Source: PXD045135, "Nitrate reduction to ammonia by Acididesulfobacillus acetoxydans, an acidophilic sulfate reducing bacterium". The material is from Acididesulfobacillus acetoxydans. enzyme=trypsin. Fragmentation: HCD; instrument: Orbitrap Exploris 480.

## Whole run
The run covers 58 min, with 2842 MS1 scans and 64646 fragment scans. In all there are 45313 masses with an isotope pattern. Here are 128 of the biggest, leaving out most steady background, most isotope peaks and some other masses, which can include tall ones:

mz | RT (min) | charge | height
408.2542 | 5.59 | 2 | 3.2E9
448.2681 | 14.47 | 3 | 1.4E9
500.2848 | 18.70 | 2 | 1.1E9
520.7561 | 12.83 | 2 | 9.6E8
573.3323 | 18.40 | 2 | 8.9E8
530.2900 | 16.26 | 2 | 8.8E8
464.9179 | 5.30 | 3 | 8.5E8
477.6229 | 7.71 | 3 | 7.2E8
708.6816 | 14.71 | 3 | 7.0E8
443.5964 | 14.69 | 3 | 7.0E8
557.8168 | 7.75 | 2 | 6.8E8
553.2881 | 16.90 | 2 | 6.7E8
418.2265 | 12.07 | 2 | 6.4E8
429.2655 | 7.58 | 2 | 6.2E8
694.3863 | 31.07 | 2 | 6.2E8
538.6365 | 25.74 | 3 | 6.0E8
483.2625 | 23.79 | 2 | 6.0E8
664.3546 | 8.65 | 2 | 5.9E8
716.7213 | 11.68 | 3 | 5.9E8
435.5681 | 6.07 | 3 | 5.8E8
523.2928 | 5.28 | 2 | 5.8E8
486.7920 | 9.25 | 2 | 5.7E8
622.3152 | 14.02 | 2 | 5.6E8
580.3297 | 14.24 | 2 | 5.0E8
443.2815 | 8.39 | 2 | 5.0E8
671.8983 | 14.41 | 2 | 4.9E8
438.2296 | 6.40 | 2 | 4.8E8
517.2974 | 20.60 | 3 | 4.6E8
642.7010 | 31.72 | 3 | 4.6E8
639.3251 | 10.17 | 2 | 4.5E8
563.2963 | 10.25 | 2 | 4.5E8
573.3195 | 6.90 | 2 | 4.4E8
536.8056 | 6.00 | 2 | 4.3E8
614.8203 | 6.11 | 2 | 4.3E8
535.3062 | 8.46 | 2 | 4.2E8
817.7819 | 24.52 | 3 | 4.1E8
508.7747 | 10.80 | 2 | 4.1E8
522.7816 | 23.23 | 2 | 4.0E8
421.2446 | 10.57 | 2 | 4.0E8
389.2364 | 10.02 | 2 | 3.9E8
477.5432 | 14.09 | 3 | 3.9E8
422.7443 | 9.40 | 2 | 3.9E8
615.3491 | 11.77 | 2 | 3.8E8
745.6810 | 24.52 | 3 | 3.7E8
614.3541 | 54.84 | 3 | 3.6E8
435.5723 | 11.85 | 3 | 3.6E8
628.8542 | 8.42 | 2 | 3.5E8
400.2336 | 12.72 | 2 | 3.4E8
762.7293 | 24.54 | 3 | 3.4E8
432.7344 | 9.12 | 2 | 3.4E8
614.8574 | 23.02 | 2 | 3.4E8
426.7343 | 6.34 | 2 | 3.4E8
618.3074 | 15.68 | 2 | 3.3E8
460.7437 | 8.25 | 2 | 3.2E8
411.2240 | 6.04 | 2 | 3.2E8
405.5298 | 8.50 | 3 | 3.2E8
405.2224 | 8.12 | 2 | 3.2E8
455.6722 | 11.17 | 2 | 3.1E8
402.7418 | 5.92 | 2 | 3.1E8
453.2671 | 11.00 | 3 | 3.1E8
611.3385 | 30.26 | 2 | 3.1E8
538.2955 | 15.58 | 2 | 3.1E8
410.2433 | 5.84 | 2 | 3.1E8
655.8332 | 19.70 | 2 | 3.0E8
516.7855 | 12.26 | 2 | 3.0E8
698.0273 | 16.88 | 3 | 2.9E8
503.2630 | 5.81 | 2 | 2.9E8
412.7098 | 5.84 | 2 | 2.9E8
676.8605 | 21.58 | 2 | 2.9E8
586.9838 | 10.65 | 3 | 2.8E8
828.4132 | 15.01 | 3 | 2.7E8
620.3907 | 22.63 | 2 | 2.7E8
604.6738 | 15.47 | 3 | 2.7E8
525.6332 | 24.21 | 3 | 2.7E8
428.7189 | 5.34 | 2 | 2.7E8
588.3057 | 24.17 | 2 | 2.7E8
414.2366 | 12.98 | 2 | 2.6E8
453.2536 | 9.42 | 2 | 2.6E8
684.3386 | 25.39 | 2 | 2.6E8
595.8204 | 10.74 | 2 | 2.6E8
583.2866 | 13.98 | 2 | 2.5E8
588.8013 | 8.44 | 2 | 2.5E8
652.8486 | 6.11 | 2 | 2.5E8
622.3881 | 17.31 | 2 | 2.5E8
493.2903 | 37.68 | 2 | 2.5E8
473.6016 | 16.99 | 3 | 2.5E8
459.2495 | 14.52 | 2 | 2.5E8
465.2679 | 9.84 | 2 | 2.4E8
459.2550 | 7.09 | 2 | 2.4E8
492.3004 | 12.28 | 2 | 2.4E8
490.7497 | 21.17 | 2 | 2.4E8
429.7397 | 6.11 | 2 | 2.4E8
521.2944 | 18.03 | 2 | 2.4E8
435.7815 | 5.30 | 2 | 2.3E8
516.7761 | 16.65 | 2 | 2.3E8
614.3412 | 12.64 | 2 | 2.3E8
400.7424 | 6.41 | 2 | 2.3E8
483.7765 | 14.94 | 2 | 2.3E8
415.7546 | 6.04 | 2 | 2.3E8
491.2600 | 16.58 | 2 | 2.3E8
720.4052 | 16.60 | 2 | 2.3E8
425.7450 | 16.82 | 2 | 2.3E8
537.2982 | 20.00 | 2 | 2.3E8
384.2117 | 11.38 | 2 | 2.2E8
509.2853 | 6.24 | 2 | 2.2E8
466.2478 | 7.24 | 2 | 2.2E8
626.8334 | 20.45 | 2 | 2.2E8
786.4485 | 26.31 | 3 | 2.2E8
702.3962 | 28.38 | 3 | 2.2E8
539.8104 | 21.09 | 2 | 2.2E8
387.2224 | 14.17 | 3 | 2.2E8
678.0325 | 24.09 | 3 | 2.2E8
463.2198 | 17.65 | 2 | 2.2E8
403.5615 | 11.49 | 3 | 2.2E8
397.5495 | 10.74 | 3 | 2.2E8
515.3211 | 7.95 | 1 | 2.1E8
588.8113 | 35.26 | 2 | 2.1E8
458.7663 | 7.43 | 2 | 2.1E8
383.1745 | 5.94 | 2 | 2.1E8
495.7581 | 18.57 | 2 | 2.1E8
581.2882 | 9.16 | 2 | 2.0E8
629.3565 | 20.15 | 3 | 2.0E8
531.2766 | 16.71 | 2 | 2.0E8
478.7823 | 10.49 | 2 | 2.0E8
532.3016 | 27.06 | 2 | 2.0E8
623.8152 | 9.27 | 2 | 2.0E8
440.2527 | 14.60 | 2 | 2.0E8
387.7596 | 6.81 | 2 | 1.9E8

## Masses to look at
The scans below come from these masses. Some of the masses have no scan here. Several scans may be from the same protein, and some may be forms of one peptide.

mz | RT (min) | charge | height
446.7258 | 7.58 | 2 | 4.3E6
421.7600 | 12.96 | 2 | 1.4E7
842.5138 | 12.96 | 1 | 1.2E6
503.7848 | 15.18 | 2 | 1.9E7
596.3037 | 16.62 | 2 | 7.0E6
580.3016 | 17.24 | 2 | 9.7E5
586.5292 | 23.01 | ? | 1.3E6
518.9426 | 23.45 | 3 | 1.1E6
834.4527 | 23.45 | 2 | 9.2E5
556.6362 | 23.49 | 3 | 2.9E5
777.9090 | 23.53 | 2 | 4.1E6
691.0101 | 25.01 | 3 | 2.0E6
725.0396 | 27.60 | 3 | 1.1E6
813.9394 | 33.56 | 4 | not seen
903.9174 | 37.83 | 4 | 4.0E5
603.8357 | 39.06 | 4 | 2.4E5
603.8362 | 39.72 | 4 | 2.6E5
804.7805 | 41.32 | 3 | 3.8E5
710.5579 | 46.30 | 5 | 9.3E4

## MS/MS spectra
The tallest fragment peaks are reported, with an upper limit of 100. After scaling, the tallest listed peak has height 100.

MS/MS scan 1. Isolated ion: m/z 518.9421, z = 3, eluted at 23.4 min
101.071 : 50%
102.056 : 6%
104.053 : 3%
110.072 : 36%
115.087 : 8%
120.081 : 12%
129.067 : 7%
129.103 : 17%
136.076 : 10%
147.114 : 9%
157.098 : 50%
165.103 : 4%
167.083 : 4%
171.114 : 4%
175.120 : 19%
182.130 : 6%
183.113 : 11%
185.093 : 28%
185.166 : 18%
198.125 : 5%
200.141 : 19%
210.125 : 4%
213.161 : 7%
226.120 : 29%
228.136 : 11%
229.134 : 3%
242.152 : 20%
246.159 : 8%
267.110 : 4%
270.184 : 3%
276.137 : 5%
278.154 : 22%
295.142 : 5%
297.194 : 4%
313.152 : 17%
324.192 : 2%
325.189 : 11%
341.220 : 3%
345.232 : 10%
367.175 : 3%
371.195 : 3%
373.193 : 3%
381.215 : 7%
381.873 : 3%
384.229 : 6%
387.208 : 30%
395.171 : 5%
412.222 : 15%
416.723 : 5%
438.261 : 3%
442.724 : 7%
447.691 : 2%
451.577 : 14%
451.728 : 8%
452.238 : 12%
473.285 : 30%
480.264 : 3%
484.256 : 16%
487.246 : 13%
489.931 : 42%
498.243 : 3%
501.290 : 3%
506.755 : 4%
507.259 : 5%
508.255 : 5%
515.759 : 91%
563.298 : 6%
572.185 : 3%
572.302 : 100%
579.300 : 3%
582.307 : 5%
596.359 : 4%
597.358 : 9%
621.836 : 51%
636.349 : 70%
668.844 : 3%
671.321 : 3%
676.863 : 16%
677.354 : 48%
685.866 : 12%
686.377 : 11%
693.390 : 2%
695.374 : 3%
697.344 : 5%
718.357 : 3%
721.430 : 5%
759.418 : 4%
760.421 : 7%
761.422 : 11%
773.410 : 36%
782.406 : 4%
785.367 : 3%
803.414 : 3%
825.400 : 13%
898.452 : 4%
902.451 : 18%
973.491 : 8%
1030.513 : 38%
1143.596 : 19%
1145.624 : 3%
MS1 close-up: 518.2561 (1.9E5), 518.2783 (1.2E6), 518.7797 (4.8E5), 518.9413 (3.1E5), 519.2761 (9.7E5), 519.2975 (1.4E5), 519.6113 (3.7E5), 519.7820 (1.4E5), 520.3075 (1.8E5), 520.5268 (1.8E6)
Marked peaks: 572.302 is y10++; 515.759 is y9++; 636.349 is y5; 621.836 is y11++; 101.071 is imm. Q; 157.098 is a2; 677.354 is y12-NH3++; 489.931 is y13+++; 1030.513 is y9; 773.410 is y6; 110.072 is imm. H; 387.208 is y6++; 473.285 is y4; 226.120 is int PQ; 185.093 is b2; 242.152 is int LGA; 200.141 is int QV-CO; 1143.596 is y10; 175.120 is y1; 185.166 is int VL-CO; 902.451 is y7; 313.152 is b3; 676.863 is y12-H2O++; 412.222 is b4; 487.246 is y8++; 685.866 is y12++; 228.136 is int QV; 325.189 is int PQV; 136.076 is imm. Y; 973.491 is y8; 246.159 is y2; 451.728 is y7++; 129.067 is int GA; 213.161 is int VL; 442.724 is y7-H2O++; 563.298 is y10-H2O++; 384.229 is a4; 102.056 is imm. E; 198.125 is int PQ-CO; 295.142 is b3-H2O; 395.171 is int GAEH; 167.083 is b2-H2O; 171.114 is int LG; 506.755 is y9-H2O++; 267.110 is int EH; 782.406 is b8; 341.220 is int QVL; 371.195 is int LGAE; 270.184 is int VLG
Proposed sequence: SPQVLGAEHYQVAR, probability 0.99

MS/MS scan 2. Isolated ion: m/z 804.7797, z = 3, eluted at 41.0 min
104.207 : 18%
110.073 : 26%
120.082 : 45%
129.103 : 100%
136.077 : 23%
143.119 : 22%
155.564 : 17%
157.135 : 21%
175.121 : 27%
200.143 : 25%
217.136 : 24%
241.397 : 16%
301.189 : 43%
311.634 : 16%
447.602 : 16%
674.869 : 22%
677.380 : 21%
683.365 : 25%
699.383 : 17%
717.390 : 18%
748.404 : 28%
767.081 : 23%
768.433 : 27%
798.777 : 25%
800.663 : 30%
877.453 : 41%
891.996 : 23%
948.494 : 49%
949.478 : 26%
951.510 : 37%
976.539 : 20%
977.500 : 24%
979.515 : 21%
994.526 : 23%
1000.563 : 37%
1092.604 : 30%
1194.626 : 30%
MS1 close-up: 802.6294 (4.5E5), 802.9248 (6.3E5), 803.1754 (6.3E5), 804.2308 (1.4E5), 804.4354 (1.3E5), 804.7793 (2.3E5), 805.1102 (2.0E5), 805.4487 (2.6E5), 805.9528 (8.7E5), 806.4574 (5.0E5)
Marked peaks: 129.103 is y1-H2O; 948.494 is y10; 120.082 is imm. F; 301.189 is y3; 877.453 is y9; 1194.626 is y12; 748.404 is y8; 768.433 is b13++; 798.777 is parent-H2O+++; 674.869 is b11-NH3++; 677.380 is y7
Proposed sequence: KIEKFLSQPFFVAEAFTGAPGK, probability 0.60; or something unlisted, probability 0.40

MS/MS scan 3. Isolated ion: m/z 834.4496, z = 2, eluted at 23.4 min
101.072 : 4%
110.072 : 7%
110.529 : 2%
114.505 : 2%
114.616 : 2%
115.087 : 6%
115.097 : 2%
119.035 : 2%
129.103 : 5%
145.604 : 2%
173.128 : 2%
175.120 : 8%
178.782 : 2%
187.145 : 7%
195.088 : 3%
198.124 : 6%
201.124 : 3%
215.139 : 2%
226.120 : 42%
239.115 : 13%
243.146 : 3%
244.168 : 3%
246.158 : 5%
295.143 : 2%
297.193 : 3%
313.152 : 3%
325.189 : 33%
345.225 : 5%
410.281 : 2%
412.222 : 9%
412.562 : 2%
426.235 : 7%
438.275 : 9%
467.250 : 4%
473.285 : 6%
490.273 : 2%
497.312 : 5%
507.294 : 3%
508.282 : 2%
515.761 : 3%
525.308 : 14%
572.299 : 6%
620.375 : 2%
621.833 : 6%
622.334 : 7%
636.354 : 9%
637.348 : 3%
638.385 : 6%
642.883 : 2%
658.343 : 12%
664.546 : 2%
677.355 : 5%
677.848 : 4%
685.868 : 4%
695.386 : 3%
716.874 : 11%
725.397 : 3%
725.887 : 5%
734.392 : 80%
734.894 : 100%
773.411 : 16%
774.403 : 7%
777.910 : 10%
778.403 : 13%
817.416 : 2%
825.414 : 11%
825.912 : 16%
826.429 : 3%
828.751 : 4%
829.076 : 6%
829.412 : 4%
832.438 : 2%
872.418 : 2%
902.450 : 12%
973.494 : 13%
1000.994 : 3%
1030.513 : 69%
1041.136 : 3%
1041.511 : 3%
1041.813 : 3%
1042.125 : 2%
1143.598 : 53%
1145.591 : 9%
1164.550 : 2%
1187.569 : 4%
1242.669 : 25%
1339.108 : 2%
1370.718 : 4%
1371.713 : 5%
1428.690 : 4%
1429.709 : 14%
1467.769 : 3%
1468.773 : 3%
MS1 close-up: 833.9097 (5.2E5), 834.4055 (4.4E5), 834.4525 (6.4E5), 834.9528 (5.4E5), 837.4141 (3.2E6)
Compared with scan 1, the neutral mass is about 113.08 Da heavier. The two peak together, so the shorter may have broken off the longer in the ion source. Shared peaks include that scan's y7, y8, y9, y9++, y10, y10++, y11++ and y12++. Shifted by that mass: that scan's b3 to 426.235 (b4 here), b4 to 525.308 (b5 here).
Marked peaks: 734.894 is y13++ M+1; 734.392 is y13++; 1030.513 is y9; 1143.598 is y10; 226.120 is int PQ; 325.189 is int PQV; 1242.669 is y11; 773.411 is y6; 525.308 is b5; 973.494 is y8; 902.450 is y7; 777.910 is y14++; 412.222 is int SPQV; 636.354 is y5; 438.275 is int PQVL; 175.120 is y1; 622.334 is y11++ M+1; 110.072 is imm. H; 426.235 is b4; 621.833 is y11++; 572.299 is y10++; 198.124 is int PQ-CO; 638.385 is b6; 473.285 is y4; 345.225 is y3; 1371.713 is y12 M+1; 497.312 is a5; 246.158 is y2; 677.355 is y12-NH3++; 725.887 is y13-NH3++; 685.868 is y12++; 101.072 is imm. Q; 1370.718 is y12; 1468.773 is y13 M+1; 515.761 is y9++; 725.397 is y13-H2O++; 313.152 is int SPQ; 1467.769 is y13; 201.124 is b2; 507.294 is b5-H2O; 173.128 is a2; 508.282 is b5-NH3; 295.143 is int SPQ-H2O; 620.375 is b6-H2O
Proposed sequence: LSPQVLGAEHYQVAR, probability 0.99

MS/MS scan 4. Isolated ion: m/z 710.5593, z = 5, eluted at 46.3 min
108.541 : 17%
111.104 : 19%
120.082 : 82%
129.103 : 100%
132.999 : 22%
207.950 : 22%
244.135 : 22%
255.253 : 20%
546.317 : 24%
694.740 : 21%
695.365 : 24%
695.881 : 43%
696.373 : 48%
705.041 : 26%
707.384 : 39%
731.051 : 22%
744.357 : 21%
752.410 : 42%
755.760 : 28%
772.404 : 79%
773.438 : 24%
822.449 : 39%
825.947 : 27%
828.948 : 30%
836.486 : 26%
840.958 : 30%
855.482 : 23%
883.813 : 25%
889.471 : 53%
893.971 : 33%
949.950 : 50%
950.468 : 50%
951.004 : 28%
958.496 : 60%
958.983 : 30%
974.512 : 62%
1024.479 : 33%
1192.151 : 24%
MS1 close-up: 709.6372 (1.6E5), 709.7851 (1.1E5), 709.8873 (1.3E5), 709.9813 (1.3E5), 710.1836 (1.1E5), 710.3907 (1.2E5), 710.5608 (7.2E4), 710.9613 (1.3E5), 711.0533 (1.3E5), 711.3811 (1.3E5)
Marked peaks: 129.103 is y1-H2O; 120.082 is imm. F; 974.512 is y18-H2O++; 889.471 is y8; 949.950 is b17++; 695.881 is y13++; 752.410 is y14++; 825.947 is y15++; 546.317 is y5
Proposed sequence: GFKEIVEGKHDDMPEDAFLMVGTIDEVAEKAK, probability 0.60; or something unlisted, probability 0.40

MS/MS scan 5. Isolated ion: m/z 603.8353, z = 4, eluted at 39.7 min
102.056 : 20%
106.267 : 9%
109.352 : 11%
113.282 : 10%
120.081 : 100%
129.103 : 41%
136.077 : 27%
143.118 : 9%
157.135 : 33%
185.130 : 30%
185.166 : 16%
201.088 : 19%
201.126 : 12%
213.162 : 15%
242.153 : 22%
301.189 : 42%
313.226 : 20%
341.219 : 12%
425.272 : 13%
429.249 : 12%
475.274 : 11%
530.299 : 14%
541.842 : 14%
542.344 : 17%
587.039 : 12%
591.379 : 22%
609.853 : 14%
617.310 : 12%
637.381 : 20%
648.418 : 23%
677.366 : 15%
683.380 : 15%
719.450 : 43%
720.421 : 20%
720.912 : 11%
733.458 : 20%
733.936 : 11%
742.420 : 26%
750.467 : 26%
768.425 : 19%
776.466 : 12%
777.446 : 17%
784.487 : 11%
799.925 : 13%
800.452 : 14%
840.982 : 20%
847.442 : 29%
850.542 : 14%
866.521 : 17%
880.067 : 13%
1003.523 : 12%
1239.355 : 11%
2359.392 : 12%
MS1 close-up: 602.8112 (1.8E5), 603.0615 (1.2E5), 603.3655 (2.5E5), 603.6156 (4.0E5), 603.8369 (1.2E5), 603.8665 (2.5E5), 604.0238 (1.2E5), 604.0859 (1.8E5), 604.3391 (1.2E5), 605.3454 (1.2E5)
Marked peaks: 120.081 is imm. F; 301.189 is y3; 129.103 is y1-H2O; 102.056 is imm. E; 677.366 is y7; 683.380 is b11++; 530.299 is y6; 609.853 is b10++; 429.249 is y5
Proposed sequence: KIEKFLSQPFFVAEAFTGAPGK, probability 0.90

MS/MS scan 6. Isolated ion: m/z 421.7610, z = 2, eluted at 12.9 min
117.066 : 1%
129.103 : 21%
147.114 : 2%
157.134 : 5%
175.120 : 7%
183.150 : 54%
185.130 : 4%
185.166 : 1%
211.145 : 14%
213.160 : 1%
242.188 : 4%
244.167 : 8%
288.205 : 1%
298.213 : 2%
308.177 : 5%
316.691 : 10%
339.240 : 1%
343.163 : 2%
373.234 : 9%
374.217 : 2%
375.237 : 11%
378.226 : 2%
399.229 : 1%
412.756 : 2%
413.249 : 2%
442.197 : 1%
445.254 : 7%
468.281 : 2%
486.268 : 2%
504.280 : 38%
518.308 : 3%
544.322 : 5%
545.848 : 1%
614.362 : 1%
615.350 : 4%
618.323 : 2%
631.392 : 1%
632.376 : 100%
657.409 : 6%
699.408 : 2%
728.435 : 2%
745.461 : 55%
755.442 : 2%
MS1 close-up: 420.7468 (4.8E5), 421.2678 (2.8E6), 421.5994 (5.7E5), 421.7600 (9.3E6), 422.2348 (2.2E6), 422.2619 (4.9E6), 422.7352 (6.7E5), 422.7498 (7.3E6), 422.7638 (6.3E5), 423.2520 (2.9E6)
Marked peaks: 632.376 is y5; 745.461 is y6; 183.150 is a2; 504.280 is y4; 211.145 is b2; 375.237 is y3; 316.691 is y5++; 373.234 is y6++; 175.120 is y1; 308.177 is y5-NH3++; 615.350 is y5-NH3; 242.188 is int LK; 728.435 is y6-NH3; 486.268 is y4-H2O; 412.756 is parent-H2O++; 413.249 is parent-NH3++; 468.281 is b4; 614.362 is y5-H2O; 288.205 is y2; 339.240 is b3
Proposed sequence: PLKESIR, probability 0.99

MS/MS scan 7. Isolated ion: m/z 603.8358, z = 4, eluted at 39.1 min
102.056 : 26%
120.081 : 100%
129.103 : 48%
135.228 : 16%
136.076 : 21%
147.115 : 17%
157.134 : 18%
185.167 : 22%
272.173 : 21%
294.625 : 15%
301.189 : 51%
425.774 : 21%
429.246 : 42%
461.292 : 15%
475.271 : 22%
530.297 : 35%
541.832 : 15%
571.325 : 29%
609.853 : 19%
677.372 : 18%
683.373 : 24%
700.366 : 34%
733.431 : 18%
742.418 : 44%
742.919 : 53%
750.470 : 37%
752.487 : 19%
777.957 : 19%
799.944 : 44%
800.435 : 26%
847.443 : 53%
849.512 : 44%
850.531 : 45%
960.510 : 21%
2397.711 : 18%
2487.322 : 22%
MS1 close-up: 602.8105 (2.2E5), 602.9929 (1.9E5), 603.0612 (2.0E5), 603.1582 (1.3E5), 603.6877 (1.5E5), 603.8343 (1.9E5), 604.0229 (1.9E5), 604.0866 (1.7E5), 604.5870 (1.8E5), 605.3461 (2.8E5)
The same precursor as scan 5. Recurring here: that scan's b10++, b11++, y3, y5, y6 and y7.
Marked peaks: 120.081 is imm. F; 301.189 is y3; 129.103 is y1-H2O; 429.246 is y5; 530.297 is y6; 102.056 is imm. E; 683.373 is b11++; 609.853 is b10++; 677.372 is y7; 147.115 is y1
Proposed sequence: KIEKFLSQPFFVAEAFTGAPGK, probability 0.90

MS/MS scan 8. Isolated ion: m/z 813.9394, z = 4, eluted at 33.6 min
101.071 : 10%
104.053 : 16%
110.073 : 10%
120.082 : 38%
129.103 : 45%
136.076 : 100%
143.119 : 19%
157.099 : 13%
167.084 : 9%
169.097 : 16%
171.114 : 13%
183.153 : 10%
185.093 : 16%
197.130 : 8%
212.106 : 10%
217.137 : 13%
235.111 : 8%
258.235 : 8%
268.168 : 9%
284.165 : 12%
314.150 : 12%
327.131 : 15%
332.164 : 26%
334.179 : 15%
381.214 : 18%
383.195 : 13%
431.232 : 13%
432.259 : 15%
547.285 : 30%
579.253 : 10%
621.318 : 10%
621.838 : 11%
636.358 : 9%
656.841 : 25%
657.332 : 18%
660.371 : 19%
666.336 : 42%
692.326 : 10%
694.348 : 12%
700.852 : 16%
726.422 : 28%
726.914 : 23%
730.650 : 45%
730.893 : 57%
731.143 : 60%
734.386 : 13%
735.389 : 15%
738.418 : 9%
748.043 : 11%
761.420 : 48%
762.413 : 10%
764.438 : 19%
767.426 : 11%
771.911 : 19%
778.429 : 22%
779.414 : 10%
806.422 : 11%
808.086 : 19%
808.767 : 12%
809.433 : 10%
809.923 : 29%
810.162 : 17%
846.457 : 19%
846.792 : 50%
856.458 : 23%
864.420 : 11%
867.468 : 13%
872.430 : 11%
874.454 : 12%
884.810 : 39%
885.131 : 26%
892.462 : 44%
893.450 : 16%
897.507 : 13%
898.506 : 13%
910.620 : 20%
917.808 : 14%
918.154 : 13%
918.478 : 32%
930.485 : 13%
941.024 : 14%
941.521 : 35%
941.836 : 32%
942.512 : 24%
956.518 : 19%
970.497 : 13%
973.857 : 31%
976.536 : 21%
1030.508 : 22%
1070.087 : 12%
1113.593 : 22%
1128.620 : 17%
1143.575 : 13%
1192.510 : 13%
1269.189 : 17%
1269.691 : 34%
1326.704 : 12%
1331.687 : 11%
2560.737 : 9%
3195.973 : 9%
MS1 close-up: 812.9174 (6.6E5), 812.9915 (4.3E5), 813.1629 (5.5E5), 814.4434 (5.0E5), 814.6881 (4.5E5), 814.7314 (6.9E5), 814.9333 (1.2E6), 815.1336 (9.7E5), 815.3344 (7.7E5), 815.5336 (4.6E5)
Relative to scan 3, the neutral mass is about 1584.84 Da heavier. Recurring here: that scan's y5, y9, y10, y11++ and y13++.
Marked peaks: 136.076 is imm. Y; 846.792 is y23+++ M+1; 884.810 is y24+++; 941.521 is y26+++; 1269.691 is y23++ M+1; 973.857 is y27+++; 1030.508 is y9; 143.119 is a2; 846.457 is y23+++; 1269.189 is y23++; 334.179 is b3; 917.808 is y25+++; 1143.575 is y10; 734.386 is y13++; 171.114 is b2; 431.232 is b4; 1326.704 is y24++; 621.838 is y11++; 110.073 is imm. H; 101.071 is imm. Q; 809.433 is parent-H2O++++; 636.358 is y5
Proposed sequence: GIYPAVDPLDSTSRILSPQVLGAEHYQVAR, probability 0.90

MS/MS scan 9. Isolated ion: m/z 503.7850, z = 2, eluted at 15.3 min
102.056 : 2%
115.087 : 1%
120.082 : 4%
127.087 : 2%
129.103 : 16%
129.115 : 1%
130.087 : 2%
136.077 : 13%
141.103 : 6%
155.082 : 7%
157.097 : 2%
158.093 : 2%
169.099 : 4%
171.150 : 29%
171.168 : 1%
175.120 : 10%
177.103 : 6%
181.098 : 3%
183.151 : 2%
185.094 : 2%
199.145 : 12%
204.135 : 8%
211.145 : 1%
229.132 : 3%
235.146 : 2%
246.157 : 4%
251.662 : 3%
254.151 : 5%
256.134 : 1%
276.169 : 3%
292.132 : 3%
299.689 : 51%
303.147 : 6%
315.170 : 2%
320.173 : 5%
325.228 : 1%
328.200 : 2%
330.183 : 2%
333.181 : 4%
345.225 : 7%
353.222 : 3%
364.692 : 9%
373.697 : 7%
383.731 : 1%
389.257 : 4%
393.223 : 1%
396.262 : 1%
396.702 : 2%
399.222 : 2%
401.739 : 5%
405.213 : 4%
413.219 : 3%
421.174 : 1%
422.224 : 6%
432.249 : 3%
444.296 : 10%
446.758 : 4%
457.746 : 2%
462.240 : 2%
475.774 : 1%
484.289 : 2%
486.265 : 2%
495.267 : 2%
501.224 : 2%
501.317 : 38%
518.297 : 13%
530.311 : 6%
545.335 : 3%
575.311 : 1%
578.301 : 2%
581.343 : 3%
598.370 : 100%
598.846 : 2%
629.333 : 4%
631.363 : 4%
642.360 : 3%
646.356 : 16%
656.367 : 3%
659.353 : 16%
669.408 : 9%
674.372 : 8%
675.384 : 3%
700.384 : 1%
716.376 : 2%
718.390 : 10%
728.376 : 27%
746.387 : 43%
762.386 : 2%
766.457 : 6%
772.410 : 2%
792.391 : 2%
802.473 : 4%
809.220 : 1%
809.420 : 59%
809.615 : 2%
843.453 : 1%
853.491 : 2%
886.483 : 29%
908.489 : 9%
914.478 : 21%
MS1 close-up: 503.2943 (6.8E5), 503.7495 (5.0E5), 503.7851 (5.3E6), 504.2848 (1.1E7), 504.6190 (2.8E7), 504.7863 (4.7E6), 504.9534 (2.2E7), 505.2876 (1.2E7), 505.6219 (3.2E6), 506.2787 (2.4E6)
Marked peaks: 129.103 is y1-H2O; 674.372 is y6; 204.135 is y2; 422.224 is b8-NH3++; 177.103 is a2; 401.739 is y7++; 120.082 is imm. F; 802.473 is y7; 333.181 is y3; 545.335 is y5; 432.249 is y4; 656.367 is y6-H2O; 462.240 is b4; 102.056 is imm. E; 315.170 is y3-H2O; 495.267 is parent-NH3++; 130.087 is y1-NH3; 393.223 is y7-NH3++
Proposed sequence: GFKEIVEGK, probability 0.90
Another precursor seems to contribute: YRPIESPAPGVVAR, 3+, precursor 504.62. Ions: 175.120 is y1; 246.157 is y2; 320.173 is b2; 345.225 is y3; 444.296 is y4; 501.317 is y5; 530.311 is b4; 598.370 is y6; 659.353 is b5; 669.408 is y7; 746.387 is b6; 766.457 is y8; 853.491 is y9; 914.478 is b8

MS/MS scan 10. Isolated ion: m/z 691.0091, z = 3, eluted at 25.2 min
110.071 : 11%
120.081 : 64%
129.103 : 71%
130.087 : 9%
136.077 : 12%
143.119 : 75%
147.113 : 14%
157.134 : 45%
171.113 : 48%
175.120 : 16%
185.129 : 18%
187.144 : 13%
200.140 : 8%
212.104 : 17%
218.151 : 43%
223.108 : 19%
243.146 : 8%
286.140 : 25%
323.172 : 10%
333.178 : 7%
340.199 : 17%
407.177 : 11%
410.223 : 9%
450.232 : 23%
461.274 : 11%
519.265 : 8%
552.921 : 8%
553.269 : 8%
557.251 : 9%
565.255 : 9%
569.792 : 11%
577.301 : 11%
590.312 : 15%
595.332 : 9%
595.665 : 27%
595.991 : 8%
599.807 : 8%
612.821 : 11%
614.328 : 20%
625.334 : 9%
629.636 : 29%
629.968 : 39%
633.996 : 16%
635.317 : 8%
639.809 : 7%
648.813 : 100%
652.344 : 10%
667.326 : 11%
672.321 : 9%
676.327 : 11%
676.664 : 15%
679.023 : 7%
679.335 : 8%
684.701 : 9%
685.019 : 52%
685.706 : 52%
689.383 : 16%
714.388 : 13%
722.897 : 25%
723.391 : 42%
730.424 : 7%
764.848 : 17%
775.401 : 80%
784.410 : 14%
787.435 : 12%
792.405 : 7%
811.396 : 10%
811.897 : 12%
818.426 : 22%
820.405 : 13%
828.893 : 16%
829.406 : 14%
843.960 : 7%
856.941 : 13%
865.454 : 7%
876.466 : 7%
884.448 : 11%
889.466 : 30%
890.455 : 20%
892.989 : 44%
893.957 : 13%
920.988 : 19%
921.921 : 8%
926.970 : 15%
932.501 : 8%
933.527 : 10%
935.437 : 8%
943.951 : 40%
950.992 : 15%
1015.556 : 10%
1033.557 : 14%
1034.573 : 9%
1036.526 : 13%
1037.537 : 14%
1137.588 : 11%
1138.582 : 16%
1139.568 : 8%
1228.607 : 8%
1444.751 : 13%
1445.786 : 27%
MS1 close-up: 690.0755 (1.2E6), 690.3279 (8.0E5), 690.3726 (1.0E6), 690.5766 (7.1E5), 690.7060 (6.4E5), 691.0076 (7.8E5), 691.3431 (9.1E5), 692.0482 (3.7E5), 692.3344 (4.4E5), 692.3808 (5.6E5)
Marked peaks: 648.813 is b12++; 775.401 is y7; 157.134 is a2; 943.951 is y17++; 629.968 is y17+++ M+1; 629.636 is y17+++; 450.232 is y4; 185.129 is b2; 764.848 is y14++; 828.893 is y15++; 175.120 is y1; 136.077 is imm. Y; 811.897 is b15++ M+1; 667.326 is y18+++; 811.396 is b15++; 565.255 is y5; 935.437 is y17-NH3++; 639.809 is b12-H2O++; 876.466 is b8
Proposed sequence: AITEKGIYPAVDPLDSTSR, carrying a calcium ion in place of two protons (+37.947 Da) at an undetermined site, probability 0.40; or something unlisted, probability 0.60

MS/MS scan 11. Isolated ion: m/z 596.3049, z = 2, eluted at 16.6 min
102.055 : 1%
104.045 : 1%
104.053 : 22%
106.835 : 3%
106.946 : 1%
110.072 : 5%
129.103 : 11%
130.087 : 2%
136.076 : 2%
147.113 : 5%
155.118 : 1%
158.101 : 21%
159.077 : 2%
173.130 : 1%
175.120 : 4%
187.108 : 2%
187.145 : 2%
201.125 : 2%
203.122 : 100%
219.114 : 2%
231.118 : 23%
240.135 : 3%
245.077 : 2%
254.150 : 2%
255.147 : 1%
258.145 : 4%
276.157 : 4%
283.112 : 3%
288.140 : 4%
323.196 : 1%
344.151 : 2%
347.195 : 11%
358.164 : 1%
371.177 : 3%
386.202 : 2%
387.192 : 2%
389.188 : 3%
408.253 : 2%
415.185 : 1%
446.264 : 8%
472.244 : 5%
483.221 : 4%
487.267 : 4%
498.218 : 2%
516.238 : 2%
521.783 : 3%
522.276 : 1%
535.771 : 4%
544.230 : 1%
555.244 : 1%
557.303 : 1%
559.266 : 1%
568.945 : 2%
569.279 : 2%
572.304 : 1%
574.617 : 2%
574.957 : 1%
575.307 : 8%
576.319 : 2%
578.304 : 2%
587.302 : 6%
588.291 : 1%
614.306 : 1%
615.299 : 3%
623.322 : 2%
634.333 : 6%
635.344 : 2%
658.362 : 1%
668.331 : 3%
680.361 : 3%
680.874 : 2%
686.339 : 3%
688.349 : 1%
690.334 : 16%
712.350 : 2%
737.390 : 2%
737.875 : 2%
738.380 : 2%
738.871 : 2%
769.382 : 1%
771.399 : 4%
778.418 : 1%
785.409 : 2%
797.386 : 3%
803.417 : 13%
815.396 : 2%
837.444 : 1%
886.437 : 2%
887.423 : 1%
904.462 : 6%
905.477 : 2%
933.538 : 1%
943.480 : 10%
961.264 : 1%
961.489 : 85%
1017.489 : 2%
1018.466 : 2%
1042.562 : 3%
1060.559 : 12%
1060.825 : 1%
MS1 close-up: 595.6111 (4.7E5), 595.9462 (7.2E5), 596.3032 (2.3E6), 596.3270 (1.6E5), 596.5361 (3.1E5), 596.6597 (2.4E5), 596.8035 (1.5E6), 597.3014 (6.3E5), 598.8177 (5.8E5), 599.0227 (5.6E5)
Marked peaks: 203.122 is a2; 961.489 is y9; 231.118 is b2; 104.053 is imm. M; 690.334 is y6; 803.417 is y7; 1060.559 is y10; 129.103 is y1-H2O; 347.195 is y3; 943.480 is y9-H2O; 575.307 is y5; 446.264 is y4; 904.462 is y8; 587.302 is parent-H2O++; 147.113 is y1; 472.244 is y9-H2O++; 288.140 is b3; 258.145 is y2-H2O; 276.157 is y2; 371.177 is b4-H2O; 521.783 is y10-H2O++; 389.188 is b4; 387.192 is int GTID; 130.087 is y1-NH3; 159.077 is int GT; 245.077 is int DE; 785.409 is y7-H2O; 102.055 is imm. E; 358.164 is int IDE; 415.185 is int DEVA
Proposed sequence: MVGTIDEVAEK, probability 0.99

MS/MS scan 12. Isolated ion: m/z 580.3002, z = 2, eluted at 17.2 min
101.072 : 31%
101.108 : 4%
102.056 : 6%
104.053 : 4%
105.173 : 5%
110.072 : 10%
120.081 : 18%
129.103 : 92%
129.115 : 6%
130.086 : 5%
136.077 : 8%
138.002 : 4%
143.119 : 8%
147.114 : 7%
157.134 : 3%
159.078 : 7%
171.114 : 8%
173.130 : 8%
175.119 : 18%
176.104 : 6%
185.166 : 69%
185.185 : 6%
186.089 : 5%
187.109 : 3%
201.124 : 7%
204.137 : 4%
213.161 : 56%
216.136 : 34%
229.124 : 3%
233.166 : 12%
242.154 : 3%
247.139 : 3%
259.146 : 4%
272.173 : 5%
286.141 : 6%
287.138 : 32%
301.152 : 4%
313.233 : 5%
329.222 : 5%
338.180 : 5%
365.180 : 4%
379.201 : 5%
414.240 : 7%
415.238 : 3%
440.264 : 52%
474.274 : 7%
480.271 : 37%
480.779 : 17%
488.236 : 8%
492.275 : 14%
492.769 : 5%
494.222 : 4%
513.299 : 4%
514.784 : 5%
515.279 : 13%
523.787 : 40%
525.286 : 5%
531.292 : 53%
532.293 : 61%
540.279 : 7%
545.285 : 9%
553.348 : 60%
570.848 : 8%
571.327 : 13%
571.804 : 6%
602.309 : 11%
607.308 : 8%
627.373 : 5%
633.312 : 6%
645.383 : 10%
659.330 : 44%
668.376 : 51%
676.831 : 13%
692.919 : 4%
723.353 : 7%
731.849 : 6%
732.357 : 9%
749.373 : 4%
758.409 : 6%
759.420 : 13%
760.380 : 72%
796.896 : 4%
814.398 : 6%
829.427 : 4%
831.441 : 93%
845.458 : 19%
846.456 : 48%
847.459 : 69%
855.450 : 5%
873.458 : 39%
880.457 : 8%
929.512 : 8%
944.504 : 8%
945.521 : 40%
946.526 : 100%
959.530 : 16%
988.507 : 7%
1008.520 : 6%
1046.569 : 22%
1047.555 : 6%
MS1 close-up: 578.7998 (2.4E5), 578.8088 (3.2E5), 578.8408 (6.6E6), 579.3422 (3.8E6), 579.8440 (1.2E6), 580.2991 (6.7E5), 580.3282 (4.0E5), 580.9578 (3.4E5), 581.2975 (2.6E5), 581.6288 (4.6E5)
Marked peaks: 760.380 is y7; 659.330 is y6; 873.458 is y8; 287.138 is b3; 101.072 is imm. Q; 175.119 is y1; 602.309 is y5; 545.285 is y4; 159.078 is b2; 540.279 is b6-H2O; 129.115 is imm. R; 855.450 is y8-H2O; 259.146 is a3
Proposed sequence: TGQLTGGPSWR, probability 0.90
Another precursor seems to contribute: ISKYDLPAPR, 2+, precursor 580.33. Ions: 201.124 is b2; 272.173 is y2; 329.222 is b3; 440.264 is y4; 553.348 is y5; 668.376 is y6; 831.441 is y7; 1046.569 is y9

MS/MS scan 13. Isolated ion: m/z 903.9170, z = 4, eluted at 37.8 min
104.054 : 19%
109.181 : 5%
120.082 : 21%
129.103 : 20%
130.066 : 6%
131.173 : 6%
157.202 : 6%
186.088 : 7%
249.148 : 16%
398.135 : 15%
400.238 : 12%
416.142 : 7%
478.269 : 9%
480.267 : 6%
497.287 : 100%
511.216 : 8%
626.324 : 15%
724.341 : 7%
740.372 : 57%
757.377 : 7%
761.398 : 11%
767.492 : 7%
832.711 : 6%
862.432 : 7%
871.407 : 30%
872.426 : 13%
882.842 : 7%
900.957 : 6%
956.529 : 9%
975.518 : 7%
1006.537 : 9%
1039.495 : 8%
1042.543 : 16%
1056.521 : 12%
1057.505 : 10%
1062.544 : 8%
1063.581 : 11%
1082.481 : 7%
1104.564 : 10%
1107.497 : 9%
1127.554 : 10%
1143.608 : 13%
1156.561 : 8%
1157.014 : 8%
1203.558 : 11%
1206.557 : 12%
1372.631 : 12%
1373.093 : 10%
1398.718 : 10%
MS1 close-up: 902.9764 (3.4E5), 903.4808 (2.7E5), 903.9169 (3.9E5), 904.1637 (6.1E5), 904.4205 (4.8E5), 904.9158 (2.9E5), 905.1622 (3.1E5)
Marked peaks: 497.287 is y5; 740.372 is y7; 871.407 is y8; 120.082 is imm. F; 104.054 is imm. M; 249.148 is y5++; 626.324 is y6; 398.135 is b4-H2O; 400.238 is y4; 1203.558 is y11; 511.216 is b5-H2O; 1082.481 is b19++; 186.088 is int GQ; 416.142 is b4
Proposed sequence: EGNDLWNEMKESGVIDKMSM[Oxidation]VFGQMNEPPGAR, probability 0.45; or EGNDLWNEM[Oxidation]KESGVIDKMSMVFGQMNEPPGAR, probability 0.20; or EGNDLWNEMKESGVIDKM[Oxidation]SMVFGQMNEPPGAR, probability 0.20

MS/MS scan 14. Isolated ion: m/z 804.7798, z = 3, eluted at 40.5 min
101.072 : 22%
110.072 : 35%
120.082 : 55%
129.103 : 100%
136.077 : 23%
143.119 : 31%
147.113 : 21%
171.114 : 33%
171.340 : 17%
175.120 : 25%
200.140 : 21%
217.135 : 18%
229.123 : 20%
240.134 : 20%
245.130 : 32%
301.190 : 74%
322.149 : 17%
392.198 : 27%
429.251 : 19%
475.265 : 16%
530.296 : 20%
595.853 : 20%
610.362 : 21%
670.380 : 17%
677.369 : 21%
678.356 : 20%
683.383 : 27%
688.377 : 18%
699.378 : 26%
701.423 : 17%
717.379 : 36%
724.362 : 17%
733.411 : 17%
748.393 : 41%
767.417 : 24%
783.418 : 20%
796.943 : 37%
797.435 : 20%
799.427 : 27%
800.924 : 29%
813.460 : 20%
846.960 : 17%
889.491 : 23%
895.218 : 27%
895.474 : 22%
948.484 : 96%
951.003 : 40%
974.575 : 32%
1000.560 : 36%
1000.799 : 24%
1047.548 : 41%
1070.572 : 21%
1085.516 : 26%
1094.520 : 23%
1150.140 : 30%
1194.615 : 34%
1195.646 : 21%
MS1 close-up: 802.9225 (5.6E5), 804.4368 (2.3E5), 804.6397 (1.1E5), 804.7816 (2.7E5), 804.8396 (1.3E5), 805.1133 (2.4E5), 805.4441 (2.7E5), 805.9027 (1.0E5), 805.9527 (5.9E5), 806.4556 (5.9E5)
Same neutral mass as scan 7, in a different charge state. Recurring here: scan 7's b11++, y1, y3, y5, y6 and y7.
Marked peaks: 129.103 is y1-H2O; 948.484 is y10; 301.190 is y3; 120.082 is imm. F; 1047.548 is y11; 748.393 is y8; 1194.615 is y12; 974.575 is b8; 683.383 is b11++; 392.198 is int PFF; 101.072 is imm. Q; 147.113 is y1; 677.369 is y7; 530.296 is y6; 429.251 is y5
Proposed sequence: KIEKFLSQPFFVAEAFTGAPGK, probability 0.90

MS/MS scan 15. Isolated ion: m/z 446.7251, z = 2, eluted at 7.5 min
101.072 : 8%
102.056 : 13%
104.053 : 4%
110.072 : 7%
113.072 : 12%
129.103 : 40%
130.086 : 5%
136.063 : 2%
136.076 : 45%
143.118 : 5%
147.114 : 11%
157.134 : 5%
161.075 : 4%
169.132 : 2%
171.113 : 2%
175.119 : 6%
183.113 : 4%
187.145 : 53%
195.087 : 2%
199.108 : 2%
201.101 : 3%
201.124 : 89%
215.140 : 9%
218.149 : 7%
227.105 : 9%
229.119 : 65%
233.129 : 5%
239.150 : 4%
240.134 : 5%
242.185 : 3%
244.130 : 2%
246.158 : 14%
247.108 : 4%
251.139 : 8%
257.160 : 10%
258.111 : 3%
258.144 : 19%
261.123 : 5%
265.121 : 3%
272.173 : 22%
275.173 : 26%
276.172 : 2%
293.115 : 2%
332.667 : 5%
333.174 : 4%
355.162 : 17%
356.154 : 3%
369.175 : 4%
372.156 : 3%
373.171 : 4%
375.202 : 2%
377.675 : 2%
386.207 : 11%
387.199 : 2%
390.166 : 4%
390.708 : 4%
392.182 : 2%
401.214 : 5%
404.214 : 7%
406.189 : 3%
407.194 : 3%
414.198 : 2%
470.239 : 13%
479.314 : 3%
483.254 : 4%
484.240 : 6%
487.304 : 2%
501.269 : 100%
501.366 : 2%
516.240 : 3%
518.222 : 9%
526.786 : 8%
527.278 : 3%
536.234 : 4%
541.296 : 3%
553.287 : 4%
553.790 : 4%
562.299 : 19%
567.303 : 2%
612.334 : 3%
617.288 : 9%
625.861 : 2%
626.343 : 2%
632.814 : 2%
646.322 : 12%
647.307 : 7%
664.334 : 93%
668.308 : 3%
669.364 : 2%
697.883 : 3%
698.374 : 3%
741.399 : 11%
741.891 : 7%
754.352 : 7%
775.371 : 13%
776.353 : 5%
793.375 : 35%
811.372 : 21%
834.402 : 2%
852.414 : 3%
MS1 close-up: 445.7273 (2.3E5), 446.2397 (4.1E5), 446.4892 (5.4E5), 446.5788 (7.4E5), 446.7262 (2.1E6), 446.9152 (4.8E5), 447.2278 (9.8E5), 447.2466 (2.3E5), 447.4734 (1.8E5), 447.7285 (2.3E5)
Marked peaks: 501.269 is y4; 664.334 is y5; 201.124 is a2; 229.119 is b2; 136.076 is imm. Y; 129.103 is y1-H2O; 793.375 is y6; 275.173 is y2; 258.144 is y2-NH3; 355.162 is int PEQ; 775.371 is y6-H2O; 102.056 is imm. E; 646.322 is y5-H2O; 147.114 is y1; 386.207 is y3-H2O; 257.160 is y2-H2O; 227.105 is int PE; 251.139 is y4++; 101.072 is imm. Q; 404.214 is y3; 647.307 is y5-NH3; 484.240 is y4-NH3; 261.123 is int YP; 332.667 is y5++; 130.086 is y1-NH3; 233.129 is int YP-CO; 776.353 is y6-NH3; 390.166 is int EYP; 483.254 is y4-H2O; 258.111 is int EQ; 372.156 is int EYP-H2O; 265.121 is int EY-CO; 293.115 is int EY; 392.182 is b3; 199.108 is int PE-CO
Proposed sequence: VEYPEQK, probability 0.99
Another precursor seems to contribute: TLALKGHTDEPR, 3+, precursor 446.58. Ions: 175.119 is y1; 215.140 is b2; 272.173 is y2; 401.214 is y3; 617.288 is y5; 754.352 is y6; 811.372 is y7

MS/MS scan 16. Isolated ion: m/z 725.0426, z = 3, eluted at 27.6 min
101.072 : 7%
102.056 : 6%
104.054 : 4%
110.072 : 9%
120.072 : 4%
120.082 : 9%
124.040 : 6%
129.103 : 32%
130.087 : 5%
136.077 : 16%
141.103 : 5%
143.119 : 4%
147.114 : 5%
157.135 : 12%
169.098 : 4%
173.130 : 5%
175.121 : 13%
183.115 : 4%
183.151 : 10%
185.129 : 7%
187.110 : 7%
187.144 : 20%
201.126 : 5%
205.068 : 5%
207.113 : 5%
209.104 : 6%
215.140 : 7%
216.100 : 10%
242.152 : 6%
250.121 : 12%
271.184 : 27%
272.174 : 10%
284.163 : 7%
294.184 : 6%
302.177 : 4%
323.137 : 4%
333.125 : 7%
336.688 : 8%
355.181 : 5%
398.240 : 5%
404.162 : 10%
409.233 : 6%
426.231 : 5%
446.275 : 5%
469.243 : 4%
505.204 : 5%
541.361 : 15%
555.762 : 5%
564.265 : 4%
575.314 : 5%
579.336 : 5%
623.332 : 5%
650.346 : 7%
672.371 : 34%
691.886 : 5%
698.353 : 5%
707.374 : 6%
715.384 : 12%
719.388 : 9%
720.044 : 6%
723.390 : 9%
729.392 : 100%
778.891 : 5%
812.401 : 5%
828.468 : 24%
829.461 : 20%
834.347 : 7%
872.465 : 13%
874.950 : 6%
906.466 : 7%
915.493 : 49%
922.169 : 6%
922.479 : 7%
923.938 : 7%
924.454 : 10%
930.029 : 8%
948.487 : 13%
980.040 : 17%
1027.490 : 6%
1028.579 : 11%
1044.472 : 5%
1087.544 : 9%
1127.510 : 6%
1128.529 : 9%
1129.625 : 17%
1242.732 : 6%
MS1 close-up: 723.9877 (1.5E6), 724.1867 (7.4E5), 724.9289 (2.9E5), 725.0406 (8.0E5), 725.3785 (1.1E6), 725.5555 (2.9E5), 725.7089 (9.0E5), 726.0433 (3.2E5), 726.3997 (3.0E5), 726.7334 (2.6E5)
Marked peaks: 729.392 is y7; 915.493 is y9; 672.371 is y6; 828.468 is y8; 1129.625 is y11; 175.121 is y1; 1028.579 is y10; 404.162 is b4; 216.100 is int TGG; 336.688 is y6++; 834.347 is b9; 333.125 is b3; 101.072 is imm. Q; 1242.732 is y12; 1127.510 is b12-H2O; 102.056 is imm. E; 1044.472 is b11; 446.275 is y4; 575.314 is y5; 205.068 is b2; 505.204 is b5; 104.054 is imm. M
Proposed sequence: GM[Oxidation]QATNTGGPITISVGPETLGR, probability 0.99

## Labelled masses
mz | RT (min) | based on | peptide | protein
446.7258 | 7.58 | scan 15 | VEYPEQK | atpD
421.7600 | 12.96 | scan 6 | PLKESIR | atpD
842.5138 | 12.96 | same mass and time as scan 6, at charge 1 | PLKESIR | atpD
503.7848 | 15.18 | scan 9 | GFKEIVEGK | atpD
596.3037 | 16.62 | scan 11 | MVGTIDEVAEK | atpD
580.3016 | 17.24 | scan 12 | TGQLTGGPSWR | tRNA-dihydrouridine synthase (A0A8S0Y1T3)
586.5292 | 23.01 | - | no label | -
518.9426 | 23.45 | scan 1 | SPQVLGAEHYQVAR | atpD
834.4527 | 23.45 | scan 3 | LSPQVLGAEHYQVAR | atpD
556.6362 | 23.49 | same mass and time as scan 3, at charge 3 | LSPQVLGAEHYQVAR | atpD
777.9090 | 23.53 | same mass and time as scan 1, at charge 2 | SPQVLGAEHYQVAR | atpD
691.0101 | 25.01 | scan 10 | AITEKGIYPAVDPLDSTSR with a calcium ion in place of two protons (+37.947 Da); the site is not settled (only a guess) | atpD, if the peptide is right
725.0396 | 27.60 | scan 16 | GM[Oxidation]QATNTGGPITISVGPETLGR | atpD
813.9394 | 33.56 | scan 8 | GIYPAVDPLDSTSRILSPQVLGAEHYQVAR | atpD
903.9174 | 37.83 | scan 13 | EGNDLWNEMKESGVIDKMSM[Oxidation]VFGQMNEPPGAR (site uncertain) | atpD
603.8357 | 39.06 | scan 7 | KIEKFLSQPFFVAEAFTGAPGK | atpD
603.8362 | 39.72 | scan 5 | KIEKFLSQPFFVAEAFTGAPGK | atpD
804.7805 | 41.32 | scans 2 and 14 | KIEKFLSQPFFVAEAFTGAPGK | atpD
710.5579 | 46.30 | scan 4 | GFKEIVEGKHDDMPEDAFLMVGTIDEVAEKAK (uncertain) | atpD, if the peptide is right

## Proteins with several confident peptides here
- Scans 1, 3, 5, 6, 7, 8, 9, 11, 13, 14, 15 and 16: 10 peptides of ATP synthase subunit beta (atpD, A0A8S0XAE2). These scans cover residues 32-38, 68-89, 188-219, 333-362, 399-420, 423-438 and 449-459 of its 465 residues. Scans 2, 4 and 10 may belong here too.